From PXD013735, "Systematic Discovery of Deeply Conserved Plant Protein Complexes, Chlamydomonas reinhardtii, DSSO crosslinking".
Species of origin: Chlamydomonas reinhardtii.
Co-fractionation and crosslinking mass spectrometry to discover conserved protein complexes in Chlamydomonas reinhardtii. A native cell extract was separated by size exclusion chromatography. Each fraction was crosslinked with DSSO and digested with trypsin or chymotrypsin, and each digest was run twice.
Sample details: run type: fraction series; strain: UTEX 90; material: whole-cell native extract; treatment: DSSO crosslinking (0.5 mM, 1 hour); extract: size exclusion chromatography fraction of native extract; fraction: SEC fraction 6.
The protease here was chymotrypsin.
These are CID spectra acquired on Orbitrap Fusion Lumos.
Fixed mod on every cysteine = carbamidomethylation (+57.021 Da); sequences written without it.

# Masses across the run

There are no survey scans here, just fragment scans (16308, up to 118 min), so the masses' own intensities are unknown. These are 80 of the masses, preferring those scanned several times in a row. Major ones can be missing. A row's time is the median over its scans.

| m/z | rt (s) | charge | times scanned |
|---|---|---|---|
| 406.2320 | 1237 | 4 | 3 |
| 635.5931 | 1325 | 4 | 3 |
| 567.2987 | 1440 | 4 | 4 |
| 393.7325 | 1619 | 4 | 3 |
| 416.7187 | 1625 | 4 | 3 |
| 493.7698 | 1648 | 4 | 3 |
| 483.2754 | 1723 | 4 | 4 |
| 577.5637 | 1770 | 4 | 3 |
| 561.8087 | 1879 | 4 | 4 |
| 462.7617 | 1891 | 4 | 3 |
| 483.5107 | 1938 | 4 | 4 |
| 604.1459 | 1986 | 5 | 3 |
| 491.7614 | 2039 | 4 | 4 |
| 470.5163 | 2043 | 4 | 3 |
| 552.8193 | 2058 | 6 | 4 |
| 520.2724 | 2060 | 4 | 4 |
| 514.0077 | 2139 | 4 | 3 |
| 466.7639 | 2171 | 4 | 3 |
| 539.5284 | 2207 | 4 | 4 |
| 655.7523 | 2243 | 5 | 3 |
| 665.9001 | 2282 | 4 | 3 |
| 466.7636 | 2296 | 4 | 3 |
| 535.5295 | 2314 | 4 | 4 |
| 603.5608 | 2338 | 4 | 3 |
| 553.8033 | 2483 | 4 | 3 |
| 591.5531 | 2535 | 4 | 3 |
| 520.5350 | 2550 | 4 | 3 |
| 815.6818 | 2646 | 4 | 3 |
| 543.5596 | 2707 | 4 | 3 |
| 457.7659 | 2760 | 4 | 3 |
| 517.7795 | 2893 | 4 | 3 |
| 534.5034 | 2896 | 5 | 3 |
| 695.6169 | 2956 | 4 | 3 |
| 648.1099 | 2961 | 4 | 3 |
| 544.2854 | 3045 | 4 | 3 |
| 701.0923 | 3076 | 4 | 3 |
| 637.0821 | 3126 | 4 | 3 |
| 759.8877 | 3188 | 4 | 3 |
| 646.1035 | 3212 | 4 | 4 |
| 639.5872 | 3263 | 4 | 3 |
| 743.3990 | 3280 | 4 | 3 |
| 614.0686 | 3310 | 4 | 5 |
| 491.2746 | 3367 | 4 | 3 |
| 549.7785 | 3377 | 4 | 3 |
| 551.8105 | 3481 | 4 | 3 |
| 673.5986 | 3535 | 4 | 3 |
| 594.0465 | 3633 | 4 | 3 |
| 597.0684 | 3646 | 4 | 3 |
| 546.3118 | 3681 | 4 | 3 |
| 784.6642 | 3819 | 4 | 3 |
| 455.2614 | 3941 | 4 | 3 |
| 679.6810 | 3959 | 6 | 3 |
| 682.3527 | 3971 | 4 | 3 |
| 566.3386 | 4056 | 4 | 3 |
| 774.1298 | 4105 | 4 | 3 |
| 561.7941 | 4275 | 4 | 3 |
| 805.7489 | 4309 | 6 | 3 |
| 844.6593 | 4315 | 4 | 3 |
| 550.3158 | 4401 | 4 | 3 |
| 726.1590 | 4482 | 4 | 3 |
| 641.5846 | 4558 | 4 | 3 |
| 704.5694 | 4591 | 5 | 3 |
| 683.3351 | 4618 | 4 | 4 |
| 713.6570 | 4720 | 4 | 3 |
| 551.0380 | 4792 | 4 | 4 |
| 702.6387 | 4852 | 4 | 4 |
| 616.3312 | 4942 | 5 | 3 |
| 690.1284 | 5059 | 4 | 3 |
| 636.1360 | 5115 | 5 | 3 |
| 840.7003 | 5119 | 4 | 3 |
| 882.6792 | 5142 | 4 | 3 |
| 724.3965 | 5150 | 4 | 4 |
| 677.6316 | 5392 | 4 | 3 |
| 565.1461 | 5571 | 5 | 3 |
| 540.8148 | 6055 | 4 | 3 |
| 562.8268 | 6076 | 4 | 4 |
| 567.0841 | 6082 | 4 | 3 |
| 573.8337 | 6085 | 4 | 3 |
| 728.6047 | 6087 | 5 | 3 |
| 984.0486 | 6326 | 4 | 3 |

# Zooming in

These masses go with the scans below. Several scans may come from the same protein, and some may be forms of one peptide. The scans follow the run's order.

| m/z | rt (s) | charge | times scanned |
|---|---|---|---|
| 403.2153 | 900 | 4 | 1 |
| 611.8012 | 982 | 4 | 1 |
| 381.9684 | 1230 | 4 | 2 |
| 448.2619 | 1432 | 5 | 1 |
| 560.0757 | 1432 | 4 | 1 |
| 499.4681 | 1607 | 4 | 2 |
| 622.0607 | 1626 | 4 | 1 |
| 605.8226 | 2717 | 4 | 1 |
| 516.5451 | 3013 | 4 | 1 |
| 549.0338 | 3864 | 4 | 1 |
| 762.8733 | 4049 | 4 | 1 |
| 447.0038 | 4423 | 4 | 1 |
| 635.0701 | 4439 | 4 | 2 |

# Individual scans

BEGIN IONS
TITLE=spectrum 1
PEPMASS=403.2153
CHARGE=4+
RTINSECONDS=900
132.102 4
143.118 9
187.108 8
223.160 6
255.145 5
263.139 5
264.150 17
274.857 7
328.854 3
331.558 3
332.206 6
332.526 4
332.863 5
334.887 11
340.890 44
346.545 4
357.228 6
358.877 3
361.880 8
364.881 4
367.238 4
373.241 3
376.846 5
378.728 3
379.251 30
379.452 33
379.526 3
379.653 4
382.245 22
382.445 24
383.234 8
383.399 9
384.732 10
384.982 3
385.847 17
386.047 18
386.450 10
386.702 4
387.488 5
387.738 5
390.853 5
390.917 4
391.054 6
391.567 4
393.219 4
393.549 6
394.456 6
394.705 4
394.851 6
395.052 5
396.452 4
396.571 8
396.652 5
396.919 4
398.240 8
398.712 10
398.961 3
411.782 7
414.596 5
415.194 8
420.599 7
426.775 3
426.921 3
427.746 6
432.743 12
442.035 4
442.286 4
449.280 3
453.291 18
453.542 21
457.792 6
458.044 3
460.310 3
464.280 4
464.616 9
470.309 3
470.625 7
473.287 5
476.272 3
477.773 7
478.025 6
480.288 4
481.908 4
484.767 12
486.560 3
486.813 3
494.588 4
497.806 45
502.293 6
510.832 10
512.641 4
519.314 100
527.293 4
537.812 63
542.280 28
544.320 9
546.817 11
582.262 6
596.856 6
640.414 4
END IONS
Candidate: REEGRLINDGSHVK
How sure: speculative, 35%
Runners-up: none of these (fair, 65%)
Protein: Uncharacterized protein (CHLRE_09g388200v5, A8IZK3), if the peptide is right
Peak assignments:
mz,ion
255.145,y5-18^2
264.150,y5^2
398.712,precursor-18^4
398.961,precursor-17^4
415.194,b3
427.746,b7^2
484.767,b8^2
527.293,y5
542.280,b9^2

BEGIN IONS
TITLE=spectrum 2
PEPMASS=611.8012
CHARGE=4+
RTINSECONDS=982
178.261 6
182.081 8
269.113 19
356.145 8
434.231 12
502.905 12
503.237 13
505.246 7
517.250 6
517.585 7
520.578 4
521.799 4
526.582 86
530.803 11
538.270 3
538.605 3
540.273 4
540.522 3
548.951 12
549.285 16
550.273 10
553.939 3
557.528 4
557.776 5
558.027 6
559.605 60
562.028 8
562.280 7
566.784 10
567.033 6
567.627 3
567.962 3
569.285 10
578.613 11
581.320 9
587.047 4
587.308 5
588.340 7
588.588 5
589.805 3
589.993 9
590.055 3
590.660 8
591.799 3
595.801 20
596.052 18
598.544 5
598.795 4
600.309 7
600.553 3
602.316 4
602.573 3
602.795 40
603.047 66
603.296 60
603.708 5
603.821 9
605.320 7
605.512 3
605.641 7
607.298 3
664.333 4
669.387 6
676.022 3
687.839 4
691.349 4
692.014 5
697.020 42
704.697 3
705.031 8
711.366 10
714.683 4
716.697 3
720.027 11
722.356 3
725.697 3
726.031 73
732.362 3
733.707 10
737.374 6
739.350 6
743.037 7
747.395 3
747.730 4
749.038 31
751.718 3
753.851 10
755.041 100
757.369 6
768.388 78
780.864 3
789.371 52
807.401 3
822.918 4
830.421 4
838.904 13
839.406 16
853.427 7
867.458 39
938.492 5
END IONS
Candidate: SM[+15.9949]TM[+15.9949]KKHSRGVCAAVGKQVSSY
How sure: good, 90%
Protein: Ribosomal eL28/Mak16 domain-containing protein (CHLRE_11g467578v5, A0A2K3D7C4)
Peak assignments:
mz,ion
182.081,y1
269.113,y2
356.145,y3
434.231,y8^2
502.905,b13^3
503.237,b13^3+i
526.582,b14^3
559.605,b15^3
569.285,y16^3
578.613,b16^3
595.801,precursor-64^4
596.052,precursor-64^4+i
607.298,precursor-18^4
697.020,b19^3
711.366,y6
726.031,b20^3
737.374,y20^3
739.350,b6
753.851,b13^2
755.041,b21^3
768.388,y7
780.864,b14-17^2
789.371,b14^2
838.904,b15^2
839.406,b15^2+i
853.427,y16^2
867.458,y8
938.492,y9

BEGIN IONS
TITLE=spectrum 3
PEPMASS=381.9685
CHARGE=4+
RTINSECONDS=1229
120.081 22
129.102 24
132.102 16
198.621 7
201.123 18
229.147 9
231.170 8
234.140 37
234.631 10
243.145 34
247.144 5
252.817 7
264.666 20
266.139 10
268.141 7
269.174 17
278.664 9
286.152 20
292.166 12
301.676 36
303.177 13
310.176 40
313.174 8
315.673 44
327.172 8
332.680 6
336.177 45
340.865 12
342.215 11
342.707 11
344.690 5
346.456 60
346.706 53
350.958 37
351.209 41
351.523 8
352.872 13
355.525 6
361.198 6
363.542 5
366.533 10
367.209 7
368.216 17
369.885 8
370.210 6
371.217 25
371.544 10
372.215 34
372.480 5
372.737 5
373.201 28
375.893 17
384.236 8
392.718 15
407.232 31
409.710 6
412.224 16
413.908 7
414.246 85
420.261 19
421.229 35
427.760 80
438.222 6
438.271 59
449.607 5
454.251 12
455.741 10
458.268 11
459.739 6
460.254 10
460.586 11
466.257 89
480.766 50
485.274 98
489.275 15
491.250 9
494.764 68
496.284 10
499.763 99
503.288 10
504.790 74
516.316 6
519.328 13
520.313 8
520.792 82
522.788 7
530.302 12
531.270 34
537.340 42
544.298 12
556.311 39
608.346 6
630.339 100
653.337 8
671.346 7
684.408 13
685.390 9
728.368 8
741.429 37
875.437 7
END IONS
Candidate: REKAADIGFVKYK
How sure: firm, 99%
Protein: Uncharacterized protein (CHLRE_08g358556v5, A8JIE5)
Peak assignments:
mz,ion
120.081,imm(F)
129.102,y1-18
198.621,b3-18^2
234.140,b4-18^2
234.631,b4-17^2
243.145,b4^2
247.144,FV internal
268.141,b2-18
269.174,y4^2
278.664,b5^2
286.152,b2
292.166,y2-18
310.176,y2
327.172,b6-18^2
336.177,b6^2
342.707,y5^2
371.217,y6^2
392.718,b7^2
412.224,b8-18^2
413.908,y11^3
414.246,b3
420.261,y3-18
421.229,b8^2
427.760,y7^2
438.271,y3
460.254,b12^3
460.586,b12^3+i
494.764,b9^2
519.328,y4-18
520.313,y4-17
520.792,y9^2
537.340,y4
544.298,b10^2
608.346,b11^2
653.337,b6-18
671.346,b6
684.408,y5
741.429,y6

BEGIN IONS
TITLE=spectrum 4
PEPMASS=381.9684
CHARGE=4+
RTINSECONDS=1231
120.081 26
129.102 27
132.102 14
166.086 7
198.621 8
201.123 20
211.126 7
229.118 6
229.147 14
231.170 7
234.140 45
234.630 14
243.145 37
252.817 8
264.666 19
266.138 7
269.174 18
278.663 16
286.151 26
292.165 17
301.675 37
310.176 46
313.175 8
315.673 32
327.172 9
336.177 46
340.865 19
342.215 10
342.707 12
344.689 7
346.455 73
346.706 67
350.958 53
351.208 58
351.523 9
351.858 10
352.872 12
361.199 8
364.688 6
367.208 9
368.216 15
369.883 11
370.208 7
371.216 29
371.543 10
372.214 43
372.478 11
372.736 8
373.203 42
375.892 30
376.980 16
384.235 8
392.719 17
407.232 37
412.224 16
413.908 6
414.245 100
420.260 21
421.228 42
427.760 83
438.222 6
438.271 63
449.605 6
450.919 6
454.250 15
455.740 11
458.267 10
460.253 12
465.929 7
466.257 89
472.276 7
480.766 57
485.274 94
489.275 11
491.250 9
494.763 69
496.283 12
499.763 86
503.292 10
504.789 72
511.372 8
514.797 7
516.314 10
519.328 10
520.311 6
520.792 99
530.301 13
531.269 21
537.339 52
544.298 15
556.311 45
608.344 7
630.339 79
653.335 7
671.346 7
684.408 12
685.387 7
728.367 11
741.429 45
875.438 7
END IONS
The same precursor as scan 3 and at about the same time. The peaks in common include that scan's y4^2, y5, y5^2, y6, y6^2, y7^2, y9^2 and y11^3.
Candidate: REKAADIGFVKYK
How sure: firm, 99%
Protein: Uncharacterized protein (CHLRE_08g358556v5, A8JIE5)
Peak assignments:
mz,ion
120.081,imm(F)
129.102,y1-18
198.621,b3-18^2
201.123,DI-28 internal
211.126,y3-17^2
229.118,DI internal
234.140,b4-18^2
234.630,b4-17^2
243.145,b4^2
269.174,y4^2
278.663,b5^2
286.151,b2
292.165,y2-18
310.176,y2
327.172,b6-18^2
336.177,b6^2
342.707,y5^2
371.216,y6^2
392.719,b7^2
412.224,b8-18^2
413.908,y11^3
414.245,b3
420.260,y3-18
421.228,b8^2
427.760,y7^2
438.271,y3
460.253,b12^3
494.763,b9^2
519.328,y4-18
520.311,y4-17
520.792,y9^2
537.339,y4
544.298,b10^2
608.344,b11^2
653.335,b6-18
671.346,b6
684.408,y5
741.429,y6

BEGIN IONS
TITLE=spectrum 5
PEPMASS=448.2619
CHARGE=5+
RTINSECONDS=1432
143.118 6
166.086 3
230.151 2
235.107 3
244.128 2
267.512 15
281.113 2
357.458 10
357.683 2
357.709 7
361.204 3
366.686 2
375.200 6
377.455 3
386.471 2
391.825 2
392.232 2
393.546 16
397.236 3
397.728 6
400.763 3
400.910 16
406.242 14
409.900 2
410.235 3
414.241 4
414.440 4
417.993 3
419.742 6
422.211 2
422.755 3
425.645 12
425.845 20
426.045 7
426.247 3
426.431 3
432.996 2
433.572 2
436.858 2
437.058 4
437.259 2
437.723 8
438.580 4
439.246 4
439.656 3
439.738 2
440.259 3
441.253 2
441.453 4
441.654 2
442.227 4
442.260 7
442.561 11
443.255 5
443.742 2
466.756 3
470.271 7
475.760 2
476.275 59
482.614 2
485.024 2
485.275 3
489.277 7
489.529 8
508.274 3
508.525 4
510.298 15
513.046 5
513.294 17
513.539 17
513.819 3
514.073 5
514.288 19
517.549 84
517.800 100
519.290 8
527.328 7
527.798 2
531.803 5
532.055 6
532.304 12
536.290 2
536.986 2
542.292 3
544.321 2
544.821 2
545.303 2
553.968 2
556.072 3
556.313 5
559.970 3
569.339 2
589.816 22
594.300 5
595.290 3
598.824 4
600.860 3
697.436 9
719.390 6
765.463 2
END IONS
Candidate: GILREKNPELTGERRRTVL
How sure: good, 90%
Protein: Eukaryotic translation initiation factor 2 subunit beta (CHLRE_12g531550v5, A0A2K3D4U8)
Peak assignments:
mz,ion
143.118,a2
267.512,y6^3
397.236,b7-18^2
397.728,b7-17^2
400.763,y6^2
400.910,y10^3
406.242,b7^2
414.241,y17^5
414.440,y17^5+i
436.858,y18^5
437.058,y18^5+i
437.259,y18^5+2i
476.275,y12^3
514.288,y13^3
519.290,b9^2
527.328,LREK internal
544.321,y9^2
544.821,y9^2+i
569.339,b5
600.860,y10^2
697.436,b6
719.390,b13^2

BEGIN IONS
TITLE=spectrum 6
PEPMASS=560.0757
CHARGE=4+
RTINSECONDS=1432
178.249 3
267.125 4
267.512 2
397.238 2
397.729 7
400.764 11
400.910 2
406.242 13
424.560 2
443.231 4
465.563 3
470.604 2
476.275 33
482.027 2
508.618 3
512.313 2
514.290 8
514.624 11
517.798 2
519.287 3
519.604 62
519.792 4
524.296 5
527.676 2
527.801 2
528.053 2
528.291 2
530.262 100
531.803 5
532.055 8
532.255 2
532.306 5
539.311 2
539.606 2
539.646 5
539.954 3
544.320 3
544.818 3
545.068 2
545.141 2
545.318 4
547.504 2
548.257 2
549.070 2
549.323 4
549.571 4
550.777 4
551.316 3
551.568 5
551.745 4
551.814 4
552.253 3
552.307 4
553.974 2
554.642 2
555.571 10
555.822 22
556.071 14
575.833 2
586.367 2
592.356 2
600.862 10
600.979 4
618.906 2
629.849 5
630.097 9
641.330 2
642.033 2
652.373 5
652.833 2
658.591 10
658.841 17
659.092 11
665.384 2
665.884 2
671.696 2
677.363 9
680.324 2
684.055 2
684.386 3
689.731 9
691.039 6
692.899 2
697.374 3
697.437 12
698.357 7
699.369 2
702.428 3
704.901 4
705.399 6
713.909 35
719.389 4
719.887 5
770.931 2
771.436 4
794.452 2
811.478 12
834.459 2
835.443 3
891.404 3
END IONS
The same neutral mass as scan 5, at another charge and at about the same time. Recurring here: scan 5's b13^2, y6^2, y6^3, y9^2, y10^2, y10^3, y12^3 and y13^3.
Candidate: GILREKNPELTGERRRTVL
How sure: good, 90%
Protein: Eukaryotic translation initiation factor 2 subunit beta (CHLRE_12g531550v5, A0A2K3D4U8)
Peak assignments:
mz,ion
267.512,y6^3
397.238,b7-18^2
397.729,b7-17^2
400.764,y6^2
400.910,y10^3
406.242,b7^2
476.275,y12^3
514.290,y13^3
514.624,y13^3+i
519.287,b9^2
519.792,b9^2+i
528.291,REKN internal
544.320,y9^2
544.818,y9^2+i
555.571,precursor-18^4
555.822,precursor-17^4
556.071,precursor-17^4+i
575.833,b10^2
600.862,y10^2
665.384,y11^2
665.884,y11^2+i
689.731,y17^3
697.437,b6
704.901,y12-18^2
705.399,y12-17^2
713.909,y12^2
719.389,b13^2
719.887,b13^2+i
770.931,y13^2
794.452,b7-17
811.478,b7

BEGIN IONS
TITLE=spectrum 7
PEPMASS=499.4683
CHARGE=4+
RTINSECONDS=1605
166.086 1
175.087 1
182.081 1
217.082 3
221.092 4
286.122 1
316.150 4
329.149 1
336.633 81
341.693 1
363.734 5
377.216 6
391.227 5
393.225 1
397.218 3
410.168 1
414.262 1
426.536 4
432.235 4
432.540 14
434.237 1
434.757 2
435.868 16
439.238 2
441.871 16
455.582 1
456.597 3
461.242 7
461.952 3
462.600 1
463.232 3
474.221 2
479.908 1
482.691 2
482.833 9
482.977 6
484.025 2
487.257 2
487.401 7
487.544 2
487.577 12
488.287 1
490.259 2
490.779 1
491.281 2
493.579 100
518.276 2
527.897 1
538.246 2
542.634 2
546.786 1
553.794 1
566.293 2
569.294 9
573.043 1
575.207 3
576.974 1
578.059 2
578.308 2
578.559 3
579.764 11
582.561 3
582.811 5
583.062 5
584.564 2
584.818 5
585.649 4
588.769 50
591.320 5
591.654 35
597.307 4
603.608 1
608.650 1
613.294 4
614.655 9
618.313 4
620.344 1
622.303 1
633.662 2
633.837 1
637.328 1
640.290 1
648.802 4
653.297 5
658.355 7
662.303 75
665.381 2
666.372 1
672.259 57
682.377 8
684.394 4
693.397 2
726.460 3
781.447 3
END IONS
Candidate: DAGM[+15.9949]KRADVDTFPCCVH
How sure: good, 90%
Protein: Uncharacterized protein (CHLRE_09g388200v5, A8IZK3)
Peak assignments:
mz,ion
217.082,DT internal
316.150,VDT internal
336.633,y5^2
410.168,y6^2
432.235,M[+15.9949]KR internal
441.871,b12^3
474.221,b13^3
538.246,b10^2
575.207,y4
579.764,b11-18^2
588.769,b11^2
653.297,b12-18^2
662.303,b12^2
672.259,y5

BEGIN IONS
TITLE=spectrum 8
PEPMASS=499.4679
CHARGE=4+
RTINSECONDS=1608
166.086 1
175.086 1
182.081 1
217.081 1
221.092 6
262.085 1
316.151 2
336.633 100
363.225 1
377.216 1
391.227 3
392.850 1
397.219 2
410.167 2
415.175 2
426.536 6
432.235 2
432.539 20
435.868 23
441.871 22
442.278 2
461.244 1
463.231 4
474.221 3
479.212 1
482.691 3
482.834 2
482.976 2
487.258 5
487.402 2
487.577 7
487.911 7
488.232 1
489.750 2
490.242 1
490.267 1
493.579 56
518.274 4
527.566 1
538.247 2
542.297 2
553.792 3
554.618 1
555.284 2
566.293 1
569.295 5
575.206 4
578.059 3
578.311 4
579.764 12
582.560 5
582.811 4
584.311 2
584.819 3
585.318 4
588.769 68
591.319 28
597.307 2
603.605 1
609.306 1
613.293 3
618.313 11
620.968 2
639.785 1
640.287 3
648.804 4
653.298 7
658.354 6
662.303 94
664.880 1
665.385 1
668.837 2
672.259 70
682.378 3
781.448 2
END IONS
The same precursor as scan 7 and at about the same time. Recurring here: scan 7's b11^2, b12^2, b12^3, b13^3, y4, y5, y5^2 and y6^2.
Candidate: DAGM[+15.9949]KRADVDTFPCCVH
How sure: good, 90%
Protein: Uncharacterized protein (CHLRE_09g388200v5, A8IZK3)
Peak assignments:
mz,ion
217.081,DT internal
316.151,VDT internal
336.633,y5^2
392.850,b11^3
410.167,y6^2
415.175,y3
441.871,b12^3
474.221,b13^3
527.566,b14^3
538.247,b10^2
575.206,y4
579.764,b11-18^2
588.769,b11^2
603.605,y15^3
653.298,b12-18^2
662.303,b12^2
672.259,y5

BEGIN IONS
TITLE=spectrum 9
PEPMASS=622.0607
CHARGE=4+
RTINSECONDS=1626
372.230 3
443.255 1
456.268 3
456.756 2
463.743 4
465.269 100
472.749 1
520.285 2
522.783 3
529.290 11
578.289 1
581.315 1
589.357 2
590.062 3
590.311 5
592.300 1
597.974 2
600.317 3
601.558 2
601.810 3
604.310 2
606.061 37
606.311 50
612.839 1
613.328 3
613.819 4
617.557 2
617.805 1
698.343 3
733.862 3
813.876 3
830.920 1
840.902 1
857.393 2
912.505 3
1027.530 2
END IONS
Candidate: RINKM[+15.9949]LSCAGADRLQTGM[+15.9949]RGAF
How sure: tentative, 60%
Runners-up: none of these (tentative, 40%)
Protein: Uncharacterized protein (CHLRE_09g388200v5, A8IZK3), if the peptide is right
Peak assignments:
mz,ion
606.061,precursor-64^4
606.311,precursor-64^4+i
617.557,precursor-18^4
617.805,precursor-17^4
698.343,y13^2
733.862,y14^2
813.876,y15^2
857.393,y16^2

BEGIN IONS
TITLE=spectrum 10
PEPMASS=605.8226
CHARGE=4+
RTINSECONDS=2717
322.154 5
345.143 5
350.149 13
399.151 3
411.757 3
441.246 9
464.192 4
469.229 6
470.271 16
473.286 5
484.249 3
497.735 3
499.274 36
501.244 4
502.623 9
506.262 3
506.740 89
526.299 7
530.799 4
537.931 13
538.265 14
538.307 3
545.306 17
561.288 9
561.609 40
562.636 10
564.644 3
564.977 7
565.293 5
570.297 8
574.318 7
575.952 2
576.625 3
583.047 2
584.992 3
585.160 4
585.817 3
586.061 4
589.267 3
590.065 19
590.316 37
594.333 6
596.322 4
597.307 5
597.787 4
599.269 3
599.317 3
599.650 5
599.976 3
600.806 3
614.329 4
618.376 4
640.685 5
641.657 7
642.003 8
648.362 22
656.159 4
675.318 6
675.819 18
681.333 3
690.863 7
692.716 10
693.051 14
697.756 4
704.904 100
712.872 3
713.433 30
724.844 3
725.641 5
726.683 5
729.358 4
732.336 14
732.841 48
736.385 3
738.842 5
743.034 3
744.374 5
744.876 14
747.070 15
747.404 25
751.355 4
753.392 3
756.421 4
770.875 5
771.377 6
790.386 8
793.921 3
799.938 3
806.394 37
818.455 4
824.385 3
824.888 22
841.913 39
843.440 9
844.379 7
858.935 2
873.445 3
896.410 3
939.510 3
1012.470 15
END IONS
Candidate: AKDRRTVNGTPVLPADDLRYY
How sure: good, 90%
Protein: Uncharacterized protein (CHLRE_16g685400v5, A8ISA5)
Peak assignments:
mz,ion
345.143,y2
399.151,PADD internal
470.271,b13^3
497.735,y8-18^2
501.244,y3
502.623,b14^3
506.740,y8^2
526.299,b15^3
564.644,b16^3
564.977,b16^3+i
590.316,b11-17^2
596.322,y4-18
597.307,y4-17
614.329,y4
640.685,b18^3
648.362,b12^2
692.716,b19^3
693.051,b19^3+i
704.904,b13^2
729.358,y5
747.070,b20^3
747.404,b20^3+i
844.379,y6
1012.470,y8

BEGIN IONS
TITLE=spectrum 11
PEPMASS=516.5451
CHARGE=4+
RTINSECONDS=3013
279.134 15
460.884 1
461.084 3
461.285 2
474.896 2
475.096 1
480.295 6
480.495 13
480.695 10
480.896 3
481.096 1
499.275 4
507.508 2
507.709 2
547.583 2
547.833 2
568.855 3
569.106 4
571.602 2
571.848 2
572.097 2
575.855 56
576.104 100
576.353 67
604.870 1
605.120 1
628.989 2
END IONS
Candidate: no reliable match

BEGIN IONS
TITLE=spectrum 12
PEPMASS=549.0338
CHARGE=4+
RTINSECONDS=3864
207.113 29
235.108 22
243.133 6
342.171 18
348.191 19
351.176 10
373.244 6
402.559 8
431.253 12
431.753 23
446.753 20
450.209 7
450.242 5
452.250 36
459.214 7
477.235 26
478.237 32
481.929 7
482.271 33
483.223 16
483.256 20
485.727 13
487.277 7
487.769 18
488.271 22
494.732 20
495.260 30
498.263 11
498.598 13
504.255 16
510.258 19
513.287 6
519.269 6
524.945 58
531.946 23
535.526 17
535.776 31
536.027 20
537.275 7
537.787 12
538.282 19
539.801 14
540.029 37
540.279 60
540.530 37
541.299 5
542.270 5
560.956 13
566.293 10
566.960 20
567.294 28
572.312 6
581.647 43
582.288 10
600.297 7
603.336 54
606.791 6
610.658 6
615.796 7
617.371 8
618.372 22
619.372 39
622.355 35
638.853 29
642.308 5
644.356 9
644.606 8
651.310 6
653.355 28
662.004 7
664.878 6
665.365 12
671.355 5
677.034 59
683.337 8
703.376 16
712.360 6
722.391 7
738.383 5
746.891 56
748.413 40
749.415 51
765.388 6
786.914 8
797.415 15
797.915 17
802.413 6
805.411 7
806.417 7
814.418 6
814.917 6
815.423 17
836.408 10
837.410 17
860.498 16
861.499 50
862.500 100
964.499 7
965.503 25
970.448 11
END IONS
Candidate: EKENVTSEALEAARVAANKY
How sure: firm, 99%
Protein: Uncharacterized protein (CHLRE_09g388200v5, A8IZK3)
Peak assignments:
mz,ion
342.171,b6-18^2
351.176,b6^2
402.559,y11^3
446.753,y8^2
450.209,b8-18^2
459.214,b8^2
482.271,y9^2
483.223,b4-18
485.727,b9-18^2
494.732,b9^2
495.260,y4
498.263,y14^3
498.598,y14^3+i
510.258,b14^3
531.946,y15^3
537.787,y10-18^2
538.282,y10-17^2
542.270,b10-18^2
566.293,y5
566.960,b16^3
567.294,b16^3+i
582.288,b5-18
600.297,b5
603.336,y11^2
606.791,b11-18^2
615.796,b11^2
638.853,y12^2
642.308,b12-18^2
651.310,b12^2
665.365,y6
671.355,b19^3
683.337,b6-18
703.376,y13^2
738.383,y14-17^2
746.891,y14^2
797.415,y15^2
797.915,y15^2+i
805.411,b15-18^2
814.418,b15^2
814.917,b15^2+i
970.448,b9-18

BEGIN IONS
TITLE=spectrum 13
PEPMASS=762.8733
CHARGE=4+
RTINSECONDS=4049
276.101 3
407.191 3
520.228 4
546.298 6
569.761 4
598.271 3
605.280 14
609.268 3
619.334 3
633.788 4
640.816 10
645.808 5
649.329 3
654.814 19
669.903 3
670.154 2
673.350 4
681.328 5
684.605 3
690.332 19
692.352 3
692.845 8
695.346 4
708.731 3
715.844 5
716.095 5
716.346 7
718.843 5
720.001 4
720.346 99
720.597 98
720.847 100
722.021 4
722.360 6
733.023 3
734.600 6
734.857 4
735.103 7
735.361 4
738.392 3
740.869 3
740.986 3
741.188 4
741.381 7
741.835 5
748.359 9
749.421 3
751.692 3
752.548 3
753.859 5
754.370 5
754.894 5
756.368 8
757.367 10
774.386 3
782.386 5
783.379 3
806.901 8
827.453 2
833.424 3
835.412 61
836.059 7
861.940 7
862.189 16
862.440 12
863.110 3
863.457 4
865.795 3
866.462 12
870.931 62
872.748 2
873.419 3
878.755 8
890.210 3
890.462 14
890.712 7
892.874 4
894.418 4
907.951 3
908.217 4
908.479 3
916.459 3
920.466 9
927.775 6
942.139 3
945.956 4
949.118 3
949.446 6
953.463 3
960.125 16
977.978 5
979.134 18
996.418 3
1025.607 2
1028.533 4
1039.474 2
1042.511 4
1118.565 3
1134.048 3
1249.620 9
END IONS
Candidate: LGPFETHPSQDVAGVESPIFSDRKGNTY
How sure: firm, 99%
Protein: Uncharacterized protein (CHLRE_10g447950v5, A8HZF9)
Peak assignments:
mz,ion
605.280,b11^2
640.816,y11-17^2
645.808,b12-18^2
649.329,y11^2
654.814,b12^2
681.328,b13-18^2
690.332,b13^2
692.845,y12^2
718.843,b14^2
720.346,y26^4
720.597,y26^4+i
720.847,y26^4+2i
734.600,y27^4
734.857,y27^4+i
735.103,y27^4+2i
738.392,y6
748.359,y13-18^2
756.368,y21^3
757.367,y13^2
782.386,b7
806.901,y14^2
835.412,y15^2
870.931,y16^2
878.755,y24^3
920.466,y17^2
927.775,y25^3
960.125,y26^3
977.978,y18^2
979.134,y27^3
1134.048,y21^2

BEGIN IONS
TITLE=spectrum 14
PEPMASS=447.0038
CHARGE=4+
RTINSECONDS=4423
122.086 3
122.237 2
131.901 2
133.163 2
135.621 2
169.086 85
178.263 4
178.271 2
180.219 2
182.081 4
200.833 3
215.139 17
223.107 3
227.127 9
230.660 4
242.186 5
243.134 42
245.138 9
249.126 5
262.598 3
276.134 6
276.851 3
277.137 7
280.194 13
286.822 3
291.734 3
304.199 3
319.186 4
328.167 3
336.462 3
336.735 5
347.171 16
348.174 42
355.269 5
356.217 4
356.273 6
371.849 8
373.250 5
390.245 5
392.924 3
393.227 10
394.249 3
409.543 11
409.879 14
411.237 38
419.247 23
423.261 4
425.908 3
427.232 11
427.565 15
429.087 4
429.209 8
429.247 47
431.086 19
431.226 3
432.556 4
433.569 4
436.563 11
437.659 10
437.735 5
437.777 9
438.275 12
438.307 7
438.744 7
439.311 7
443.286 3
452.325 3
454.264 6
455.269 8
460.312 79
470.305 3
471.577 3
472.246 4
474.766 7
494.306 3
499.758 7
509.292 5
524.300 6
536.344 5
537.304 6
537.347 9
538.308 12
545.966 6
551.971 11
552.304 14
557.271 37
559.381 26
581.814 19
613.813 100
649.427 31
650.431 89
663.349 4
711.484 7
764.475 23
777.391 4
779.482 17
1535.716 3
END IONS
Candidate: SKRM[+15.9949]PPDAVDLVSKLL
How sure: good, 90%
Protein: Protein kinase domain-containing protein (CHLRE_12g511850v5, A0A2K3D2I5)
Peak assignments:
mz,ion
230.660,y4^2
280.194,y5^2
336.735,y6^2
355.269,y3-18
371.849,b10^3
394.249,y7^2
409.543,b11^3
409.879,b11^3+i
443.286,y4-17
455.269,b4-64
460.312,y4
471.577,b13^3
499.758,b9^2
551.971,b15^3
552.304,b15^3+i
557.271,b10^2
559.381,y5
613.813,b11^2
663.349,b12^2

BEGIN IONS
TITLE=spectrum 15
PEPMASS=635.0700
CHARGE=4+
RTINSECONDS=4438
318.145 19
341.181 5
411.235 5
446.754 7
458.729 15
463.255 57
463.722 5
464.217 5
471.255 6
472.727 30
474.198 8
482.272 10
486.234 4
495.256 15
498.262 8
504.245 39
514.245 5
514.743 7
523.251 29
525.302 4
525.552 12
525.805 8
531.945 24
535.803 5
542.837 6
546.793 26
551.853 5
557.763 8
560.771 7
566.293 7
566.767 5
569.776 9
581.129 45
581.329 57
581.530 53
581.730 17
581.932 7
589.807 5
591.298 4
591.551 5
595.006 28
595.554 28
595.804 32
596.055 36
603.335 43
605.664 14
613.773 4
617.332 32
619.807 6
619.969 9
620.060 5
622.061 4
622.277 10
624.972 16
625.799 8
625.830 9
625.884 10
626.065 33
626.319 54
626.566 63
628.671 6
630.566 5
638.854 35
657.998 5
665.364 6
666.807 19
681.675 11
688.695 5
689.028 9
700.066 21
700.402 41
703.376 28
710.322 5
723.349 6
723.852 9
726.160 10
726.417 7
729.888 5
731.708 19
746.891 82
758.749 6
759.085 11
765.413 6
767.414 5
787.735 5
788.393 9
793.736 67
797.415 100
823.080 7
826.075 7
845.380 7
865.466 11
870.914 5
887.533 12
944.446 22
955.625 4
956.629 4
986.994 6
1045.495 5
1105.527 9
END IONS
Against scan 12, the neutral mass is about 344.14 Da heavier. The peaks in common include scan 12's y9^2, y11^2, y12^2, y13^2, y14^2, y14^3, y15^2 and y15^3. Moved by the same mass, divided by the ion's charge: scan 12's b5 to 944.446 (b8 here), b6^2 to 523.251 (b9^2 here), b9^2 to 666.807 (b12^2 here), b14^3 to 624.972 (b17^3 here), b16^3 to 681.675 (b19^3 here).
Candidate: ASWEKENVTSEALEAARVAANKY
How sure: firm, 99%
Protein: Uncharacterized protein (CHLRE_09g388200v5, A8IZK3)
Peak assignments:
mz,ion
411.235,y7^2
446.754,y8^2
463.722,b8-18^2
464.217,b8-17^2
471.255,KENV internal
472.727,b8^2
474.198,b4
482.272,y9^2
495.256,y4
498.262,y14^3
514.245,b9-18^2
514.743,b9-17^2
523.251,b9^2
531.945,y15^3
546.793,y10^2
557.763,b10-18^2
566.293,y5
566.767,b10^2
595.554,y21^4
595.804,y21^4+i
596.055,y21^4+2i
603.335,y11^2
622.277,b11-18^2
624.972,b17^3
630.566,precursor-18^4
638.854,y12^2
657.998,b18^3
665.364,y6
666.807,b12^2
681.675,b19^3
688.695,y19^3
689.028,y19^3+i
703.376,y13^2
723.349,b13^2
723.852,b13^2+i
731.708,y20^3
746.891,y14^2
793.736,y21^3
797.415,y15^2
845.380,b7
944.446,b8
1045.495,b9

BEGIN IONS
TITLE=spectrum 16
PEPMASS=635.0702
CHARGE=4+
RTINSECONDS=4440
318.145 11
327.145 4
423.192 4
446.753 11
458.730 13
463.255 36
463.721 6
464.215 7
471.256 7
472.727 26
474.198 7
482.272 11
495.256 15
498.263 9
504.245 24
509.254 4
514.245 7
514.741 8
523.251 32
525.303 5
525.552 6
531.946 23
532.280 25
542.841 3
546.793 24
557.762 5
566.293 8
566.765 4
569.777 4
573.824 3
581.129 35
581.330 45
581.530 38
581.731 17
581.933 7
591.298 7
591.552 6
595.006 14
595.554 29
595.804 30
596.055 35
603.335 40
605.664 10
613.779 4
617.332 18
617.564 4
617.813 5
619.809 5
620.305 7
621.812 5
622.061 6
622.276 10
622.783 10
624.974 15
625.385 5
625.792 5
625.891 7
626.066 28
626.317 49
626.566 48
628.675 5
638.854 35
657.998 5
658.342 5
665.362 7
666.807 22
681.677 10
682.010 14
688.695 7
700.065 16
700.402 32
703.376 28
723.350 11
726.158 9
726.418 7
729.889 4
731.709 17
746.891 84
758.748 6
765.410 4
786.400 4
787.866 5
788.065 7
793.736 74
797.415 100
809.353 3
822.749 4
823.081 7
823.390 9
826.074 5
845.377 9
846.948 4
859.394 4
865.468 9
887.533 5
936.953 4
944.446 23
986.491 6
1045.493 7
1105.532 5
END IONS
Same precursor as scan 15 and at about the same time. Shared peaks include scan 15's y14^2, y14^3, y15^2, y15^3, y19^3, y20^3, y21^3 and y21^4.
Candidate: ASWEKENVTSEALEAARVAANKY
How sure: firm, 99%
Protein: Uncharacterized protein (CHLRE_09g388200v5, A8IZK3)
Peak assignments:
mz,ion
327.145,b3-18
423.192,b7^2
446.753,y8^2
463.721,b8-18^2
464.215,b8-17^2
471.256,KENV internal
472.727,b8^2
474.198,b4
482.272,y9^2
495.256,y4
498.263,y14^3
514.245,b9-18^2
514.741,b9-17^2
523.251,b9^2
531.946,y15^3
532.280,y15^3+i
546.793,y10^2
557.762,b10-18^2
566.293,y5
566.765,b10^2
595.554,y21^4
595.804,y21^4+i
596.055,y21^4+2i
603.335,y11^2
624.974,b17^3
638.854,y12^2
657.998,b18^3
665.362,y6
666.807,b12^2
681.677,b19^3
682.010,b19^3+i
688.695,y19^3
703.376,y13^2
723.350,b13^2
731.709,y20^3
746.891,y14^2
787.866,b14^2
793.736,y21^3
797.415,y15^2
822.749,y22^3
823.081,y22^3+i
823.390,b15^2
845.377,b7
846.948,y16^2
936.953,b17^2
944.446,b8
986.491,b18^2
1045.493,b9

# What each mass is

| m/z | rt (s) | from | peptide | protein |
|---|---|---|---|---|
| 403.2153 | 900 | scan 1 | REEGRLINDGSHVK (only a guess) | Uncharacterized protein (A8IZK3), if the peptide is right |
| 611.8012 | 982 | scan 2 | SM[+15.9949]TM[+15.9949]KKHSRGVCAAVGKQVSSY | Ribosomal eL28/Mak16 domain-containing protein (A0A2K3D7C4) |
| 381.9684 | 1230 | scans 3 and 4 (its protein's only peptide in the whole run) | REKAADIGFVKYK | Uncharacterized protein (A8JIE5) (rests on one peptide) |
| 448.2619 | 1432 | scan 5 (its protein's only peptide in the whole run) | GILREKNPELTGERRRTVL | Eukaryotic translation initiation factor 2 subunit beta (A0A2K3D4U8) (rests on one peptide) |
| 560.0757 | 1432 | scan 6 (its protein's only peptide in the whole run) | GILREKNPELTGERRRTVL | Eukaryotic translation initiation factor 2 subunit beta (A0A2K3D4U8) (rests on one peptide) |
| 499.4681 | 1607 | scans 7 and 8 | DAGM[+15.9949]KRADVDTFPCCVH | Uncharacterized protein (A8IZK3) |
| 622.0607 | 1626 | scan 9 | RINKM[+15.9949]LSCAGADRLQTGM[+15.9949]RGAF (uncertain) | Uncharacterized protein (A8IZK3), if the peptide is right |
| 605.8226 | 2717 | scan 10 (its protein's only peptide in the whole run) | AKDRRTVNGTPVLPADDLRYY | Uncharacterized protein (A8ISA5) (rests on one peptide) |
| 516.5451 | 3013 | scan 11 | unknown | - |
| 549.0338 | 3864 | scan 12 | EKENVTSEALEAARVAANKY | Uncharacterized protein (A8IZK3) |
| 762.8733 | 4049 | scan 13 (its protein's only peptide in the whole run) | LGPFETHPSQDVAGVESPIFSDRKGNTY | Uncharacterized protein (A8HZF9) (rests on one peptide) |
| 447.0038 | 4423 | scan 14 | SKRM[+15.9949]PPDAVDLVSKLL | Protein kinase domain-containing protein (A0A2K3D2I5) |
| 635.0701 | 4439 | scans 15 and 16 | ASWEKENVTSEALEAARVAANKY | Uncharacterized protein (A8IZK3) |

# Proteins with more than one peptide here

- Scans 7, 8, 12, 15 and 16: 3 peptides of Uncharacterized protein (CHLRE_09g388200v5, A8IZK3). These scans cover residues 35-51 and 53-75 of its 230 residues. Scans 1 and 9 may belong here too.